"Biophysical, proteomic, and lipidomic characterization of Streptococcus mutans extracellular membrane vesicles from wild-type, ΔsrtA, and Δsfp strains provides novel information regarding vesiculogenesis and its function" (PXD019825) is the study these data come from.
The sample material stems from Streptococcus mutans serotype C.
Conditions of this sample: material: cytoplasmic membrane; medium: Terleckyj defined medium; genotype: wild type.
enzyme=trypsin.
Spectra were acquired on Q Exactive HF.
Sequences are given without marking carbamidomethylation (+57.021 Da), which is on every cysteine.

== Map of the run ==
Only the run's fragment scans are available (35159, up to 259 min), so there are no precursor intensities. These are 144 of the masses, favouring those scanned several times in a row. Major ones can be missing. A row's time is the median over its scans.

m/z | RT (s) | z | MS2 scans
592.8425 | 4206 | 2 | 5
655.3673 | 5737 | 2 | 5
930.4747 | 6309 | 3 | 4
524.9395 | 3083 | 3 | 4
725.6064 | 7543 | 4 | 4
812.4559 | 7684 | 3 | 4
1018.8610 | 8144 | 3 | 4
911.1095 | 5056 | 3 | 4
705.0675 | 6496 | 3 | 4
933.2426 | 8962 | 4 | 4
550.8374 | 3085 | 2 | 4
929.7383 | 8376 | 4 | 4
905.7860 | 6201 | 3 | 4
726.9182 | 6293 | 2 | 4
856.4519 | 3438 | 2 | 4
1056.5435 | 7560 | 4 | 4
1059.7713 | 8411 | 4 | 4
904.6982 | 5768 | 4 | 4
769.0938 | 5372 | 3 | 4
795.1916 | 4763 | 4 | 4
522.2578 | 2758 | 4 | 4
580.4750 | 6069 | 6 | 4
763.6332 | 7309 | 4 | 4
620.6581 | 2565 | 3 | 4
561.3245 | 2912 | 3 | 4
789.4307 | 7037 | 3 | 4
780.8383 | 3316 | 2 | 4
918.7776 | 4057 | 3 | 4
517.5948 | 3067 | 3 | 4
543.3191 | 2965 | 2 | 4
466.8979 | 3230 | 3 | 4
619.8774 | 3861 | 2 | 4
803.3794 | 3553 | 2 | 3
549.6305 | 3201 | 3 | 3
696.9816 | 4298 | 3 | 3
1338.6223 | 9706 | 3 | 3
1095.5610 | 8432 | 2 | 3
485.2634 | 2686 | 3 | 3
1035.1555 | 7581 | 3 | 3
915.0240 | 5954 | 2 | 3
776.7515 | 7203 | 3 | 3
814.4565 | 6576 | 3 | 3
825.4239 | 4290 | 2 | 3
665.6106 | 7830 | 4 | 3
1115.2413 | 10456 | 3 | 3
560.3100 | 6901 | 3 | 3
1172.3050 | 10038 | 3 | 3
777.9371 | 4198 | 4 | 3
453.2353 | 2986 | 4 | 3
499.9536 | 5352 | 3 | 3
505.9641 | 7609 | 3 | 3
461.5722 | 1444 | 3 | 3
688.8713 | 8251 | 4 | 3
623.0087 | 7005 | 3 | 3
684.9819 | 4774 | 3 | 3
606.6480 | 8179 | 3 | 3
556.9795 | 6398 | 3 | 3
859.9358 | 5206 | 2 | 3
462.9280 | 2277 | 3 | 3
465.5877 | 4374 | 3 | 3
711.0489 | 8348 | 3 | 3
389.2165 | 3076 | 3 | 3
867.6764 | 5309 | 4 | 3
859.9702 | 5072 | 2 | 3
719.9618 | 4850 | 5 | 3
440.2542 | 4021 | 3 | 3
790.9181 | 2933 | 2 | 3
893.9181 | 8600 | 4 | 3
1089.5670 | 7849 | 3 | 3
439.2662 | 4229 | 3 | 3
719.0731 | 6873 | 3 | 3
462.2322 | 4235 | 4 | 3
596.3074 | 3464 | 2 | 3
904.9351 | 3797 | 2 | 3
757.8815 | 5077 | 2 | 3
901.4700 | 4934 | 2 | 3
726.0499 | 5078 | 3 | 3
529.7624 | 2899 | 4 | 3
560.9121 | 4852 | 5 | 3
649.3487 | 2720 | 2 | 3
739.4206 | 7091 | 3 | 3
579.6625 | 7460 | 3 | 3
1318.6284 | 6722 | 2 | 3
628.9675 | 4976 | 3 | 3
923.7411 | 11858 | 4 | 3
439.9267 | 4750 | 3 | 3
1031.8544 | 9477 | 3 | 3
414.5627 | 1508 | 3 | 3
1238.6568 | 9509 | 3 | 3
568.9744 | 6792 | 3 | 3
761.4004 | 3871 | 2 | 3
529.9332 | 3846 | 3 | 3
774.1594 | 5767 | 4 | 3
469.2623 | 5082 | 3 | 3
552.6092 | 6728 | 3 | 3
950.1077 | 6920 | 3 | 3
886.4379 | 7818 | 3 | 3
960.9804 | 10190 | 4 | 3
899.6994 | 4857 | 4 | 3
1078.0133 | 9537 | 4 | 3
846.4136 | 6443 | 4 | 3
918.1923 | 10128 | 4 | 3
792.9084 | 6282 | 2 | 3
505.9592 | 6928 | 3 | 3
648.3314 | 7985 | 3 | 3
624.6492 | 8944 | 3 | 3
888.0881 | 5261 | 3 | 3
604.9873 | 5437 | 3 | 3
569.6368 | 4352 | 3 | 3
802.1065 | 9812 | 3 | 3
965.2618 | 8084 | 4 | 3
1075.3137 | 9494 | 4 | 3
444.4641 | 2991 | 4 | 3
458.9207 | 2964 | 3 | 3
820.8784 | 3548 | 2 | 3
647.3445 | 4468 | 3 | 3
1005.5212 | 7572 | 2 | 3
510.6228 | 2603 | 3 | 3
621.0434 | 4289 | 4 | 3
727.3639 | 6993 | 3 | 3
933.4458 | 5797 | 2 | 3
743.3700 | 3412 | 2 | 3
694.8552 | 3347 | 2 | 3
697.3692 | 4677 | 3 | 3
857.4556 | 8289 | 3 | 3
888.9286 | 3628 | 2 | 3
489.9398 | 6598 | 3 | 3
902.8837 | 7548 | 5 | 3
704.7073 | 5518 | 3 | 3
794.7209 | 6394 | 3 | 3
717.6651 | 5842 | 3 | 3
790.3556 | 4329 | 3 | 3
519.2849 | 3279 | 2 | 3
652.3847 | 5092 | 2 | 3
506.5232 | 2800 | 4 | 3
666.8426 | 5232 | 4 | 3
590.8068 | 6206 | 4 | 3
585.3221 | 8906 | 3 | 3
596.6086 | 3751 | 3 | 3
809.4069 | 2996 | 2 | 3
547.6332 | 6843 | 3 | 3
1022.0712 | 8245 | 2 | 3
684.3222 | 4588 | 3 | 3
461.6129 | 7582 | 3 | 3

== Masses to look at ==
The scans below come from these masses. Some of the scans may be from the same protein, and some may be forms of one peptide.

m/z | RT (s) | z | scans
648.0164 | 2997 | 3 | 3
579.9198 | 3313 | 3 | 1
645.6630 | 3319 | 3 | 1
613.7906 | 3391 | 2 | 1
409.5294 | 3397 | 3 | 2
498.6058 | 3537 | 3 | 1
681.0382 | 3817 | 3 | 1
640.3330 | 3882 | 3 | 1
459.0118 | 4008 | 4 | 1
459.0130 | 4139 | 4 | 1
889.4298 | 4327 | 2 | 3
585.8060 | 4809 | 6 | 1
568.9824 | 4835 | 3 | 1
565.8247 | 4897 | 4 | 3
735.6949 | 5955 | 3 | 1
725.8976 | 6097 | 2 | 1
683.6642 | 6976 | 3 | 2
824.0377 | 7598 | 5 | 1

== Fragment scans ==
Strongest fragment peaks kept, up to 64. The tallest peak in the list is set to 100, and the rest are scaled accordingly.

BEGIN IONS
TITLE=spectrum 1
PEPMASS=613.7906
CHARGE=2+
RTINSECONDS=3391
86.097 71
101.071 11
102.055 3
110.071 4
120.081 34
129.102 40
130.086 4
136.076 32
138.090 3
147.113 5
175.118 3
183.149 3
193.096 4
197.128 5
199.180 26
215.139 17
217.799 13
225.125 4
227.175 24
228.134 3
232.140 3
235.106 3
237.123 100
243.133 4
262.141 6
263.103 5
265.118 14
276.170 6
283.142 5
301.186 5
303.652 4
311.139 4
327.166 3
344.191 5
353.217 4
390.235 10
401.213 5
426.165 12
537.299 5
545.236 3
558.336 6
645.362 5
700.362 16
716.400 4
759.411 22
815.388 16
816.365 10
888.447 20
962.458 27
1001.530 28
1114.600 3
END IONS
Leading candidate: TYFDYFKDK [0.99]
From: HlyD family efflux transporter periplasmic adaptor subunit (IGS65_006445, A0AAX1K0S8)
Explained peaks: 147.113 [y1 +K], 262.141 [y2 +D], 390.235 [y3 +K], 537.299 [y4 +F], 700.362 [y5 +Y], 815.388 [y6 +D], 962.458 [y7 +F], 265.118 [b2 +TY], 129.102 [y1-H2O], 130.086 [y1-NH3], 237.123 [a2], 235.106 [int. FD-CO], 263.103 [int. FD], 276.170 [int. FK], 283.142 [int. YF-CO], 311.139 [int. YF], 426.165 [int. YFD], 120.081 [immonium F], 136.076 [immonium Y]
Further peaks fit a co-eluting peptide: ILLENSGGIVGR, 2+, precursor 614.36. Ions: 175.118 [y1], 227.175 [b2], 232.140 [y2], 558.336 [y6], 645.362 [y7], 759.411 [y8], 888.447 [y9], 1001.530 [y10]

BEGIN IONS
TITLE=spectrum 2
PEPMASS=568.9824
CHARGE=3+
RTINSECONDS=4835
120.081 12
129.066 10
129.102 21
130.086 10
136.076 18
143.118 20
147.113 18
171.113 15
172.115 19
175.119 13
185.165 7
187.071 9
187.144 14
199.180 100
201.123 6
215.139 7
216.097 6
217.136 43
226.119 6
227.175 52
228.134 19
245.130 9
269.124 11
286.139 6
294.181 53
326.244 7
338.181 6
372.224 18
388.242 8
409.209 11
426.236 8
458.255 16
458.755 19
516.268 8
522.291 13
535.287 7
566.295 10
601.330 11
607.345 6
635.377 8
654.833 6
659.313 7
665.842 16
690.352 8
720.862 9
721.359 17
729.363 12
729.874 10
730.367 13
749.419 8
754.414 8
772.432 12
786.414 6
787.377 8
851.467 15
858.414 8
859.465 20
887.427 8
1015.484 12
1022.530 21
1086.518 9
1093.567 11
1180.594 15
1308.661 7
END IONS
Leading candidate: LIVAGASAYSHIIDFK [0.99]
From: Serine hydroxymethyltransferase (glyA, Q8DU67)
Explained peaks: 147.113 [y1 +K], 294.181 [y2 +F], 409.209 [y3 +D], 522.291 [y4 +I], 635.377 [y5 +I], 772.432 [y6 +H], 859.465 [y7 +S], 1022.530 [y8 +Y], 1093.567 [y9 +A], 1180.594 [y10 +S], 1308.661 [y12 +GA], 654.833 [y12^2], 690.352 [y13^2 +A], 227.175 [b2 +LI], 326.244 [b3 +V], 129.102 [y1-H2O], 130.086 [y1-NH3], 199.180 [a2], 129.066 [int. AG], 143.118 [int. VA-CO], 171.113 [int. VA], 216.097 [int. GAS], 228.134 [int. VAG], 338.181 [int. SHI], 120.081 [immonium F], 136.076 [immonium Y]

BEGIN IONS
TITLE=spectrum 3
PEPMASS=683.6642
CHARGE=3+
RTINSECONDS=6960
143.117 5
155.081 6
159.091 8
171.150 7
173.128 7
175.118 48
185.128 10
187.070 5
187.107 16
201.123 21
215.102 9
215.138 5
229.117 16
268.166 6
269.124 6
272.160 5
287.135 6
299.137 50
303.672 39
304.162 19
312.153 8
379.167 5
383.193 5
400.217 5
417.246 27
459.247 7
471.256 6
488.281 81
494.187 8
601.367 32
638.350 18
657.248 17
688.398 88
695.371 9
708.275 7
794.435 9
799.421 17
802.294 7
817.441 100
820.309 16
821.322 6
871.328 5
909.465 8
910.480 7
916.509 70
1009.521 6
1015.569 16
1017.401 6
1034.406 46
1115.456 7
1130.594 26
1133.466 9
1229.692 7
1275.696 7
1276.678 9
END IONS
Leading candidate: YYGGTDYVDVVESLAIER [0.99]
From: Serine hydroxymethyltransferase (glyA, Q8DU67)
Explained peaks: 175.118 [y1 +R], 304.162 [y2 +E], 417.246 [y3 +I], 488.281 [y4 +A], 601.367 [y5 +L], 688.398 [y6 +S], 817.441 [y7 +E], 916.509 [y8 +V], 1015.569 [y9 +V], 1130.594 [y10 +D], 657.248 [b6], 820.309 [b7 +Y], 1034.406 [b9 +VD], 1133.466 [b10 +V], 287.135 [y2-NH3], 400.217 [y3-NH3], 471.256 [y4-NH3], 799.421 [y7-H2O], 802.294 [b7-H2O], 1115.456 [b10-H2O], 299.137 [a2], 173.128 [int. SL-CO], 185.128 [int. LA], 187.107 [int. VD-CO], 201.123 [int. SL], 215.102 [int. VD], 229.117 [int. VE], 272.160 [int. SLA]

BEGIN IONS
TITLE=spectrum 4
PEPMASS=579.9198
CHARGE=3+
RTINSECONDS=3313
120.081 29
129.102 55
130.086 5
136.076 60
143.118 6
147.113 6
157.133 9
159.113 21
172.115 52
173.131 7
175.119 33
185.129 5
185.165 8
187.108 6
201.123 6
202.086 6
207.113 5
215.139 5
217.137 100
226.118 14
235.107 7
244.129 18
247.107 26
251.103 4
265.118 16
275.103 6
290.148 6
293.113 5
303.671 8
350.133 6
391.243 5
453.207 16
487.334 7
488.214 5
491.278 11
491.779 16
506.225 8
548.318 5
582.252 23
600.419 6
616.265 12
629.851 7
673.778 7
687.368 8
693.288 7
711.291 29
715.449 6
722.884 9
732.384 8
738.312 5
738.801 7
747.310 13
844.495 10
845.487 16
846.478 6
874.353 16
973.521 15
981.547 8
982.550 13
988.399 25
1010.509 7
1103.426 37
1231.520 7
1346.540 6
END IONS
Leading candidate: MIFDKDNYEEYDR [0.99]
From: Serine hydroxymethyltransferase (glyA, Q8DU67)
Explained peaks: 175.119 [y1 +R], 290.148 [y2 +D], 453.207 [y3 +Y], 582.252 [y4 +E], 711.291 [y5 +E], 874.353 [y6 +Y], 988.399 [y7 +N], 1103.426 [y8 +D], 1231.520 [y9 +K], 616.265 [y9^2], 1346.540 [y10 +D], 673.778 [y10^2], 747.310 [y11^2 +F], 693.288 [y5-H2O], 738.312 [y11-H2O^2], 738.801 [y11-NH3^2], 217.137 [a2], 244.129 [int. DK], 506.225 [int. FDKD], 120.081 [immonium F], 136.076 [immonium Y]
Further peaks fit a co-eluting peptide: EYADYLHEDLAIRK, 3+, precursor 579.29. Ions: 147.113 [y1], 293.113 [b2], 487.334 [y4], 600.419 [y5], 715.449 [y6], 981.547 [y8]

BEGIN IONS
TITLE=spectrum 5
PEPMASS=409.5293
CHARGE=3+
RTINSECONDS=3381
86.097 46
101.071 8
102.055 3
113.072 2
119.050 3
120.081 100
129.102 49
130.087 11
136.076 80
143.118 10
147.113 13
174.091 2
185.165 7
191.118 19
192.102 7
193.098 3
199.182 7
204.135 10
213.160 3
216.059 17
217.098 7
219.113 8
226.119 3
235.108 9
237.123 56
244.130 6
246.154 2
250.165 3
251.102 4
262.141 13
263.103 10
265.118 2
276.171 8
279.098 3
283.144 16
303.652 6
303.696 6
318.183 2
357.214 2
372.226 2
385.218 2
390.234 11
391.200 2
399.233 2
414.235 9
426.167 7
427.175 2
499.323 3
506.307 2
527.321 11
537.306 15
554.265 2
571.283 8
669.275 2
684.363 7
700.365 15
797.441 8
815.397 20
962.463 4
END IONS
Same neutral mass as scan 1, in a different charge state and at about the same time. Recurring here: scan 1's b2, y1, y2, y3, y4, y5, y6 and y7.
Leading candidate: TYFDYFKDK [0.99]
From: HlyD family efflux transporter periplasmic adaptor subunit (IGS65_006445, A0AAX1K0S8)
Explained peaks: 147.113 [y1 +K], 262.141 [y2 +D], 390.234 [y3 +K], 537.306 [y4 +F], 700.365 [y5 +Y], 815.397 [y6 +D], 962.463 [y7 +F], 265.118 [b2 +TY], 129.102 [y1-H2O], 130.087 [y1-NH3], 244.130 [y2-H2O], 372.226 [y3-H2O], 554.265 [y8-H2O^2], 237.123 [a2], 235.108 [int. FD-CO], 251.102 [int. DY-CO], 263.103 [int. FD], 276.171 [int. FK], 279.098 [int. DY], 391.200 [int. FKD], 426.167 [int. YFD], 120.081 [immonium F], 136.076 [immonium Y]

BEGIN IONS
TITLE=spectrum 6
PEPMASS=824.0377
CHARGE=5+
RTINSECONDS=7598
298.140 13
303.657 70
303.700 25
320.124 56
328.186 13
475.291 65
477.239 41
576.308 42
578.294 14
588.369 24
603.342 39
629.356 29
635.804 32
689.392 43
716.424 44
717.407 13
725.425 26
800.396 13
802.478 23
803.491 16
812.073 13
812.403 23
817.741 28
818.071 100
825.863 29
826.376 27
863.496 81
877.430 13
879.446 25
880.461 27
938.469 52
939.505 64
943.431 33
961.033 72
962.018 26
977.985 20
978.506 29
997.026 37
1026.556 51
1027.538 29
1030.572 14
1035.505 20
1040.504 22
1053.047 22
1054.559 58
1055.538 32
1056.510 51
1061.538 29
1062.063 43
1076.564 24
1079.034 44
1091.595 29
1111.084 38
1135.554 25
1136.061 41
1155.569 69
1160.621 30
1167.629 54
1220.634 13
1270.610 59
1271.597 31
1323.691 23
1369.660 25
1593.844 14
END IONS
Leading candidate: VVSGASENHLFLVDVTQVVEN(deam)GKVAQNILDDVHITLNK [0.50]
From: Serine hydroxymethyltransferase (glyA, Q8DU67), if the peptide is right
Explained peaks: 475.291 [y4], 588.369 [y5 +I], 725.425 [y6 +H], 939.505 [y8 +DV], 1054.559 [y9 +D], 1167.629 [y10 +L], 1593.844 [y14], 997.026 [y18^2], 1061.538 [y19^2 +E], 1111.084 [y20^2 +V], 1160.621 [y21^2 +V], 1053.047 [y19-NH3^2]

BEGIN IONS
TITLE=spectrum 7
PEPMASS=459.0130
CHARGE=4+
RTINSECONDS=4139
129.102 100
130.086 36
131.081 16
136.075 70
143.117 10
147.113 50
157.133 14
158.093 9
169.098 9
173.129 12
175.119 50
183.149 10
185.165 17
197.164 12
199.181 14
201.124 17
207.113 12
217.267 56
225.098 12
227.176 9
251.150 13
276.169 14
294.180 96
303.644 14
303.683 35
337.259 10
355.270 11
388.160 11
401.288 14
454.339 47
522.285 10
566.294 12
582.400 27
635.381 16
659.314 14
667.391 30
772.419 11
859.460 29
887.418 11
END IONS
Relative to scan 2, this peptide measures about 128.10 Da heavier. The peaks in common include that scan's y1, y2, y4, y5 and y7. Shifted by that mass: scan 2's b2 to 355.270 (b3 here), b3 to 454.339 (b4 here).
Leading candidate: KLIVAGASAYSHIIDFK [0.99]
From: Serine hydroxymethyltransferase (glyA, Q8DU67)
Explained peaks: 147.113 [y1 +K], 294.180 [y2 +F], 522.285 [y4 +ID], 635.381 [y5 +I], 859.460 [y7 +SH], 355.270 [b3 +KLI], 454.339 [b4 +V], 582.400 [b6 +AG], 129.102 [y1-H2O], 130.086 [y1-NH3], 276.169 [y2-H2O], 337.259 [b3-H2O], 199.181 [int. LI-CO], 225.098 [int. SH], 227.176 [int. LI], 251.150 [int. HI], 388.160 [int. YSH], 136.075 [immonium Y]

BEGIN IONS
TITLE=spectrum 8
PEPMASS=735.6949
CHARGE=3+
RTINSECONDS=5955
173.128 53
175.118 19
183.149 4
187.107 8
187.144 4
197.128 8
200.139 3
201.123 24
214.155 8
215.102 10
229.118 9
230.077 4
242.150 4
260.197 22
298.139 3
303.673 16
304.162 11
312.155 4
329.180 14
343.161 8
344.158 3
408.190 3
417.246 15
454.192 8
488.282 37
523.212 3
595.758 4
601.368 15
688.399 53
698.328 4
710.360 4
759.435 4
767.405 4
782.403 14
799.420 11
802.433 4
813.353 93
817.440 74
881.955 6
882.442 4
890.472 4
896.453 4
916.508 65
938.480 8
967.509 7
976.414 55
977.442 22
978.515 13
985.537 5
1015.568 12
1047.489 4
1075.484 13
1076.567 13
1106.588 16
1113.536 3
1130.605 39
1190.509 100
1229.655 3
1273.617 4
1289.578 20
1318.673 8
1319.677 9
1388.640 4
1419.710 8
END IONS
Compared with scan 3, this peptide measures about 156.09 Da heavier. Shared peaks include that scan's y3, y4, y5, y6, y7, y8, y9 and y10. Shifted by that mass: that scan's b6 to 813.353 (b7 here), b7 to 976.414 (b8 here), b9 to 1190.509 (b10 here), b10 to 1289.578 (b11 here).
Leading candidate: RYYGGTDYVDVVESLAIER [0.90]
From: Serine hydroxymethyltransferase (glyA, Q8DU67)
Explained peaks: 175.118 [y1 +R], 304.162 [y2 +E], 417.246 [y3 +I], 488.282 [y4 +A], 601.368 [y5 +L], 688.399 [y6 +S], 817.440 [y7 +E], 916.508 [y8 +V], 1015.568 [y9 +V], 1130.605 [y10 +D], 698.328 [b6], 813.353 [b7 +D], 976.414 [b8 +Y], 1075.484 [b9 +V], 1190.509 [b10 +D], 595.758 [b10^2], 1289.578 [b11 +V], 1388.640 [b12 +V], 1047.489 [a9], 187.107 [int. VD-CO], 215.102 [int. VD], 229.118 [int. VE]
Further peaks fit a co-eluting peptide: SIQLNDLTNQVSMIRDDLK, 3+, precursor 735.05. Ions: 201.123 [b2], 260.197 [y2], 329.180 [b3], 759.435 [y6], 890.472 [y7], 1318.673 [y11]

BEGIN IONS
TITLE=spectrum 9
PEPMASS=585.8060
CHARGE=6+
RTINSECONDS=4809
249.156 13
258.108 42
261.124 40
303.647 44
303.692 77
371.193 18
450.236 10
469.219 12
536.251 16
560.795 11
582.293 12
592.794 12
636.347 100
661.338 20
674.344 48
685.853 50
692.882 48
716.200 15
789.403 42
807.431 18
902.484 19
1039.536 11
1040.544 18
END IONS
Leading candidate: LM(ox)VDM(ox)AHIAGLVAAGLHPNPVPYAHITTTTTHK [0.60]
From: a variant or close relative of Serine hydroxymethyltransferase (glyA, Q8DU67), if the peptide is right
Explained peaks: 789.403 [y7], 902.484 [y8 +I], 1039.536 [y9 +H], 685.853 [y12^2 +PYA], 261.124 [b2 +LM(ox)], 536.251 [b10^2], 592.794 [b11^2 +L], 469.219 [int. M(ox)AHI]

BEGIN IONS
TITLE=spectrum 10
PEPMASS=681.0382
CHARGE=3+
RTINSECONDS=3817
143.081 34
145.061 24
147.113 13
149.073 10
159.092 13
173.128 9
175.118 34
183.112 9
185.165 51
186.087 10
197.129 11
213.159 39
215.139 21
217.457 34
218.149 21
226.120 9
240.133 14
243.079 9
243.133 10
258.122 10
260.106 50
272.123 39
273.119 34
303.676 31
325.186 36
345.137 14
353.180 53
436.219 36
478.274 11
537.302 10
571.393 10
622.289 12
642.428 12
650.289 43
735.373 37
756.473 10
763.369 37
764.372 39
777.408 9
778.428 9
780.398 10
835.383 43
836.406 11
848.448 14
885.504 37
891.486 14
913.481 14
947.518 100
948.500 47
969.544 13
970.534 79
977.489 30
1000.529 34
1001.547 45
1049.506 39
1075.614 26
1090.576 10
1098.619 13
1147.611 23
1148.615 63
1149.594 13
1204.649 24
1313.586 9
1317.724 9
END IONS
Leading candidate: unknown

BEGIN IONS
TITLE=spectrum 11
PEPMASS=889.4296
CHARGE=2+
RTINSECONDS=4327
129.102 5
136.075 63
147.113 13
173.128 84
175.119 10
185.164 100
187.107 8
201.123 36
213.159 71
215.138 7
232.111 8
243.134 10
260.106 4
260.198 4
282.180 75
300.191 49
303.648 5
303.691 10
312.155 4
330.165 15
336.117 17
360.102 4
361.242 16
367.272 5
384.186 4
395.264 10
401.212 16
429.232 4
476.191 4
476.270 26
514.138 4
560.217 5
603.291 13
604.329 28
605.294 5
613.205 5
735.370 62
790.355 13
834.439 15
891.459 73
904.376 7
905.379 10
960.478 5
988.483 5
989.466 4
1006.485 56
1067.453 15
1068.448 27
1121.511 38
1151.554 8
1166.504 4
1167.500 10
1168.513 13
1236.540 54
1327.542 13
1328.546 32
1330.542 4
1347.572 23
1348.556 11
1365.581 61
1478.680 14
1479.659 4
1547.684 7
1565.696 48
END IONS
Leading candidate: not identified

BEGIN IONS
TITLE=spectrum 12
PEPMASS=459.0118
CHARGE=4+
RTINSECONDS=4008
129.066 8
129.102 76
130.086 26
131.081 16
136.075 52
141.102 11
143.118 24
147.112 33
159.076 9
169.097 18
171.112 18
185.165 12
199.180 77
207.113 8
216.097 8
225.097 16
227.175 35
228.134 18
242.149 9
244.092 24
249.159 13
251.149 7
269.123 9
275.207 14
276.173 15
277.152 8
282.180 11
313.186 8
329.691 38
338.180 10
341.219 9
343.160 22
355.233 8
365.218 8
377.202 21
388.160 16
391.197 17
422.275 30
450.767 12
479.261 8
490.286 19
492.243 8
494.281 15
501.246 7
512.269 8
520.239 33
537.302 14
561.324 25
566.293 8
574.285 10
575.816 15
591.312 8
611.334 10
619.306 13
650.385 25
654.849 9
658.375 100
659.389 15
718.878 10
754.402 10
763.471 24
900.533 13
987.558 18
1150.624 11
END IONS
Compared with scan 2, this peptide measures about 128.09 Da heavier. Shared peaks include that scan's b2 and y1. Shifted by that mass: scan 2's y2 to 422.275 (y3 here), y3 to 537.302 (y4 here), y4 to 650.385 (y5 here), y5 to 763.471 (y6 here), y6 to 900.533 (y7 here).
Leading candidate: LIVAGASAYSHIIDFKK [0.99]
From: Serine hydroxymethyltransferase (glyA, Q8DU67)
Explained peaks: 147.112 [y1 +K], 275.207 [y2 +K], 422.275 [y3 +F], 537.302 [y4 +D], 650.385 [y5 +I], 763.471 [y6 +I], 900.533 [y7 +H], 450.767 [y7^2], 987.558 [y8 +S], 494.281 [y8^2], 1150.624 [y9 +Y], 575.816 [y9^2], 611.334 [y10^2 +A], 654.849 [y11^2 +S], 718.878 [y13^2 +GA], 754.402 [y14^2 +A], 227.175 [b2 +LI], 129.102 [y1-H2O], 130.086 [y1-NH3], 199.180 [a2], 216.097 [int. GAS], 228.134 [int. VAG], 338.180 [int. SHI], 341.219 [int. IVAG], 388.160 [int. YSH], 479.261 [int. HIID], 501.246 [int. YSHI], 136.075 [immonium Y]
Further peaks fit a co-eluting peptide: YLNEVVPALTEK, 3+, precursor 459.25. Ions: 277.152 [b2], 377.202 [y3], 391.197 [b3], 490.286 [y4], 520.239 [b4], 561.324 [y5], 619.306 [b5], 658.375 [y6]

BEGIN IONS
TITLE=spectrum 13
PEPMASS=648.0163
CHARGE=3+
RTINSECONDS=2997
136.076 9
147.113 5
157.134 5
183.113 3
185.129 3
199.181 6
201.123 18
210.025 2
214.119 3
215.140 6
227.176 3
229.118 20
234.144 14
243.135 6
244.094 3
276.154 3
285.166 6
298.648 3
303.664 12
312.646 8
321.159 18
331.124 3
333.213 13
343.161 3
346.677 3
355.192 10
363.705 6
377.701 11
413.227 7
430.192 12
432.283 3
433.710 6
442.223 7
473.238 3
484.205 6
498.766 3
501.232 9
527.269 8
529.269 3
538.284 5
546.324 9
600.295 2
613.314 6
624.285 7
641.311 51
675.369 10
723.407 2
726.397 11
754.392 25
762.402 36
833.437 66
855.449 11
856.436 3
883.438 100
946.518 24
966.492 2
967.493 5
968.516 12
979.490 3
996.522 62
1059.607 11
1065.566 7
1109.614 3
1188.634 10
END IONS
Leading candidate: RQQNNIELIASENVVSK [0.99]
From: Serine hydroxymethyltransferase (glyA, Q8DU67)
Explained peaks: 147.113 [y1 +K], 234.144 [y2 +S], 333.213 [y3 +V], 432.283 [y4 +V], 546.324 [y5 +N], 675.369 [y6 +E], 762.402 [y7 +S], 833.437 [y8 +A], 946.518 [y9 +I], 1059.607 [y10 +L], 1188.634 [y11 +E], 285.166 [b2 +RQ], 413.227 [b3 +Q], 527.269 [b4 +N], 641.311 [b5 +N], 321.159 [b5^2], 754.392 [b6 +I], 377.701 [b6^2], 883.438 [b7 +E], 442.223 [b7^2], 996.522 [b8 +L], 498.766 [b8^2], 1109.614 [b9 +I], 624.285 [b5-NH3], 312.646 [b5-NH3^2], 433.710 [b7-NH3^2], 979.490 [b8-NH3], 613.314 [a5], 726.397 [a6], 855.449 [a7], 157.134 [int. IA-CO], 185.129 [int. IA], 199.181 [int. LI-CO], 214.119 [int. NV], 215.140 [int. IE-CO], 227.176 [int. LI], 243.135 [int. IE], 244.094 [int. EN], 331.124 [int. SEN], 343.161 [int. ENV], 430.192 [int. SENV]

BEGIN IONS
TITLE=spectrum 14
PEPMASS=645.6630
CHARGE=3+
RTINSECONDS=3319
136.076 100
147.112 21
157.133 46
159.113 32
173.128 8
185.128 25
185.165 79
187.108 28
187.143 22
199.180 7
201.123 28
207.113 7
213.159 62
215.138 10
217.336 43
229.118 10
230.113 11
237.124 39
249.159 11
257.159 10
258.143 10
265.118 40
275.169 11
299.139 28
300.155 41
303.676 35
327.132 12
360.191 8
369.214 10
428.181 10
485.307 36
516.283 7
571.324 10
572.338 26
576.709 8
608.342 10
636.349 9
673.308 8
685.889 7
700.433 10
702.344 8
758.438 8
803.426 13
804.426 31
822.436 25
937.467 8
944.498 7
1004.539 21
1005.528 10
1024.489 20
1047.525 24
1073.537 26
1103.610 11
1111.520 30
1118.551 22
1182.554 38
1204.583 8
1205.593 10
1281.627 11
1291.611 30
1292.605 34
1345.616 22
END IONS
Leading candidate: VLITYYASSDDVVSM(ox)KK [0.99]
From: HlyD family efflux transporter periplasmic adaptor subunit (IGS65_006445, A0AAX1K0S8)
Explained peaks: 147.112 [y1 +K], 608.342 [y5], 822.436 [y7 +DV], 937.467 [y8 +D], 1024.489 [y9 +S], 1111.520 [y10 +S], 1182.554 [y11 +A], 1345.616 [y12 +Y], 673.308 [y12^2], 213.159 [b2 +VL], 758.438 [y7-CH4SO], 804.426 [y7-H2O], 1047.525 [y10-CH4SO], 1281.627 [y12-CH4SO], 572.338 [b5-H2O], 185.165 [a2], 428.181 [int. TYY], 136.076 [immonium Y]

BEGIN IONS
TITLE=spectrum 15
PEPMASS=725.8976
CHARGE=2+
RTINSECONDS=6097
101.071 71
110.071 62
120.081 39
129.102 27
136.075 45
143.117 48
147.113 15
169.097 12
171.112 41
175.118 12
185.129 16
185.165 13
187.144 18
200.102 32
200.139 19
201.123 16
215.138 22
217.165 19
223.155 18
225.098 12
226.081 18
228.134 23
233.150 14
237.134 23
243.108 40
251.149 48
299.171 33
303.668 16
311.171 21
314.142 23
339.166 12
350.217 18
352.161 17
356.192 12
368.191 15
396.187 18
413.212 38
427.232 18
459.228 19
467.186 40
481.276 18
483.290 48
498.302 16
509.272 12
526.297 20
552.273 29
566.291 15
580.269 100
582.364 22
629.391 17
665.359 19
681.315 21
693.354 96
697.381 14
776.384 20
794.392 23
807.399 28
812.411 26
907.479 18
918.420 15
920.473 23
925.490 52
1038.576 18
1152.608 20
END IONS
Leading candidate: VAQNILDDVHITL [0.99]
From: Serine hydroxymethyltransferase (glyA, Q8DU67)
Explained peaks: 233.150 [y2 +TL], 483.290 [y4 +HI], 582.364 [y5 +V], 697.381 [y6 +D], 812.411 [y7 +D], 925.490 [y8 +L], 1038.576 [y9 +I], 1152.608 [y10 +N], 171.112 [b2 +VA], 299.171 [b3 +Q], 413.212 [b4 +N], 526.297 [b5 +I], 215.138 [y2-H2O], 794.392 [y7-H2O], 907.479 [y8-H2O], 396.187 [b4-NH3], 509.272 [b5-NH3], 143.117 [a2], 498.302 [a5], 314.142 [int. AQN], 350.217 [int. VHI], 352.161 [int. DVH], 356.192 [int. QNI], 467.186 [int. DDVH], 101.071 [immonium Q], 110.071 [immonium H]

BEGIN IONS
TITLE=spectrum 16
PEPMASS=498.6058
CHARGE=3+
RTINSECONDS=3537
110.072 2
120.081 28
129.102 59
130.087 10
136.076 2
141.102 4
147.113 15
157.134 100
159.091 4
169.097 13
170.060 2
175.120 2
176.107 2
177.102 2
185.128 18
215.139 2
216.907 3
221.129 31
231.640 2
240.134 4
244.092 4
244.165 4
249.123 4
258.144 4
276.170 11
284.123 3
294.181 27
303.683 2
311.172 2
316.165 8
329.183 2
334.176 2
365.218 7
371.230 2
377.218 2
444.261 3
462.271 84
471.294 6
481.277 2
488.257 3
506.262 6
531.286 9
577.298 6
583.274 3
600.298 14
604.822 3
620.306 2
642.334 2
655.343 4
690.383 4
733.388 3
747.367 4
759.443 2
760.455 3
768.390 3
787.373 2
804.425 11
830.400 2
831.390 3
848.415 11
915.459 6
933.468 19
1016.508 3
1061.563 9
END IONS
Leading candidate: AITFKENLDPAFK [0.99]
From: Serine hydroxymethyltransferase (glyA, Q8DU67)
Explained peaks: 147.113 [y1 +K], 294.181 [y2 +F], 365.218 [y3 +A], 462.271 [y4 +P], 231.640 [y4^2], 577.298 [y5 +D], 933.468 [y8 +ENL], 1061.563 [y9 +K], 531.286 [y9^2], 604.822 [y10^2 +F], 655.343 [y11^2 +T], 185.128 [b2 +AI], 690.383 [b6], 804.425 [b7 +N], 129.102 [y1-H2O], 130.087 [y1-NH3], 276.170 [y2-H2O], 444.261 [y4-H2O], 915.459 [y8-H2O], 157.134 [a2], 141.102 [int. PA-CO], 169.097 [int. PA], 215.139 [int. IT], 221.129 [int. TF-CO], 240.134 [int. KE-H2O], 244.092 [int. EN], 249.123 [int. TF], 258.144 [int. KE], 284.123 [int. DPA], 316.165 [int. PAF], 377.218 [int. TFK], 506.262 [int. TFKE], 120.081 [immonium F]

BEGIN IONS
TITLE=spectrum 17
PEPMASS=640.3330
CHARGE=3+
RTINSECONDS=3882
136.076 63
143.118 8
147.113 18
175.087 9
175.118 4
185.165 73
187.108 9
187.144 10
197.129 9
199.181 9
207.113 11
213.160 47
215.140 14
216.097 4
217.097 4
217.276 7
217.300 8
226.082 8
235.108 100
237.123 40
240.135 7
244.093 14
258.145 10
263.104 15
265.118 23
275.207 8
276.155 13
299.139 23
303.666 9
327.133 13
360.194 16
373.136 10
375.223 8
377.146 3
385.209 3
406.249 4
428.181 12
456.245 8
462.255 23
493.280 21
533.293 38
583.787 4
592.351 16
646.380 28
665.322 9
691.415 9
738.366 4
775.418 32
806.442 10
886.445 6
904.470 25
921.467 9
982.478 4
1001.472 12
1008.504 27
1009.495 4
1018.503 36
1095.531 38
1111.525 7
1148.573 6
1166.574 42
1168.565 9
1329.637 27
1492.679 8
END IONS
Against scan 14, the neutral mass is about 15.99 Da lighter. Shared peaks include that scan's b2 and y1. Shifted by that mass: scan 14's y5 to 592.351, y7 to 806.442, y8 to 921.467, y9 to 1008.504, y10 to 1095.531.
Leading candidate: VLITYYASSDDVVSMKK [0.99]
From: HlyD family efflux transporter periplasmic adaptor subunit (IGS65_006445, A0AAX1K0S8)
Explained peaks: 147.113 [y1 +K], 275.207 [y2 +K], 406.249 [y3 +M], 493.280 [y4 +S], 592.351 [y5 +V], 691.415 [y6 +V], 806.442 [y7 +D], 921.467 [y8 +D], 1008.504 [y9 +S], 1095.531 [y10 +S], 1166.574 [y11 +A], 583.787 [y11^2], 1329.637 [y12 +Y], 665.322 [y12^2], 1492.679 [y13 +Y], 213.160 [b2 +VL], 1148.573 [y11-H2O], 185.165 [a2], 428.181 [int. TYY], 136.076 [immonium Y]

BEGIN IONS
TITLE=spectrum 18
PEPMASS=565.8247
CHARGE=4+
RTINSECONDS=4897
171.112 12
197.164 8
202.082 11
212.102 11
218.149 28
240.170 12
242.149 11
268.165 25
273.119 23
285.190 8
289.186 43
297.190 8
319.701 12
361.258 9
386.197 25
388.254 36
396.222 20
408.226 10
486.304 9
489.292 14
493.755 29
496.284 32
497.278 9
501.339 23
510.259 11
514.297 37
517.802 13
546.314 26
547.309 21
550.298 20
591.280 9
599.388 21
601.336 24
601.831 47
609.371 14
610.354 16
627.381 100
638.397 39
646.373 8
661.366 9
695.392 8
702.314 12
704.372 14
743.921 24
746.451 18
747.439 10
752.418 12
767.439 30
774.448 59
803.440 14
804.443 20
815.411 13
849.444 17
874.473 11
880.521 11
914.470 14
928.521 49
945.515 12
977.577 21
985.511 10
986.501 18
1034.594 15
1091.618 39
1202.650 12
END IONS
Leading candidate: KINSAIFPGLQGGPLEHIVAAK [0.99]
From: Serine hydroxymethyltransferase (glyA, Q8DU67)
Explained peaks: 218.149 [y2 +AK], 289.186 [y3 +A], 388.254 [y4 +V], 501.339 [y5 +I], 638.397 [y6 +H], 319.701 [y6^2], 767.439 [y7 +E], 880.521 [y8 +L], 977.577 [y9 +P], 489.292 [y9^2], 1034.594 [y10 +G], 517.802 [y10^2], 1091.618 [y11 +G], 546.314 [y11^2], 695.392 [y14^2 +GLQ], 743.921 [y15^2 +P], 496.284 [y15^3], 514.297 [b5], 627.381 [b6 +I], 774.448 [b7 +F], 928.521 [b9 +PG], 1202.650 [y12-NH3], 601.336 [y12-H2O^2], 601.831 [y12-NH3^2], 609.371 [b6-H2O], 803.440 [b16-NH3^2], 486.304 [a5], 599.388 [a6], 746.451 [a7], 171.112 [int. GL], 202.082 [int. NS], 212.102 [int. GGP], 242.149 [int. LQ], 268.165 [int. PGL], 273.119 [int. NSA], 396.222 [int. PGLQ]

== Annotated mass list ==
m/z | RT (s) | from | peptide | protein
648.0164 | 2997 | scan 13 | RQQNNIELIASENVVSK | glyA
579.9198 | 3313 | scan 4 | MIFDKDNYEEYDR | glyA
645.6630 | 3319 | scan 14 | VLITYYASSDDVVSM(ox)KK | HlyD family efflux transporter periplasmic adaptor subunit (A0AAX1K0S8)
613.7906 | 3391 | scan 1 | TYFDYFKDK | HlyD family efflux transporter periplasmic adaptor subunit (A0AAX1K0S8)
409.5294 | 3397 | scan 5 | TYFDYFKDK | HlyD family efflux transporter periplasmic adaptor subunit (A0AAX1K0S8)
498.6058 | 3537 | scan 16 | AITFKENLDPAFK | glyA
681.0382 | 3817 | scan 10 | unassigned | -
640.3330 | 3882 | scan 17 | VLITYYASSDDVVSMKK | HlyD family efflux transporter periplasmic adaptor subunit (A0AAX1K0S8)
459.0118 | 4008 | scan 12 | LIVAGASAYSHIIDFKK | glyA
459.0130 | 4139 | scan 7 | KLIVAGASAYSHIIDFK | glyA
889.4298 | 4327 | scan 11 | unassigned | -
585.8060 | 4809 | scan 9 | LM(ox)VDM(ox)AHIAGLVAAGLHPNPVPYAHITTTTTHK (uncertain) | a variant or close relative of glyA, if the peptide is right
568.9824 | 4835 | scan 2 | LIVAGASAYSHIIDFK | glyA
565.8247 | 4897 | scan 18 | KINSAIFPGLQGGPLEHIVAAK | glyA
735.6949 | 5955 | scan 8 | RYYGGTDYVDVVESLAIER | glyA
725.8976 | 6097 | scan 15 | VAQNILDDVHITL | glyA
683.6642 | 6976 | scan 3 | YYGGTDYVDVVESLAIER | glyA
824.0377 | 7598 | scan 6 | VVSGASENHLFLVDVTQVVEN(deam)GKVAQNILDDVHITLNK (uncertain) | glyA, if the peptide is right

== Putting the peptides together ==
- Scans 1, 5, 14 and 17: 2 peptides of HlyD family efflux transporter periplasmic adaptor subunit (IGS65_006445, A0AAX1K0S8). These scans cover residues 199-215 and 285-293 of its 300 residues.
- Scans 2, 3, 4, 7, 8, 12, 13, 15, 16 and 18: 10 peptides of Serine hydroxymethyltransferase (glyA, Q8DU67). These scans cover residues 1-13, 25-41, 63-81, 169-186, 250-284 and 332-344 of its 420 residues. Scans 6 and 9 may belong here too.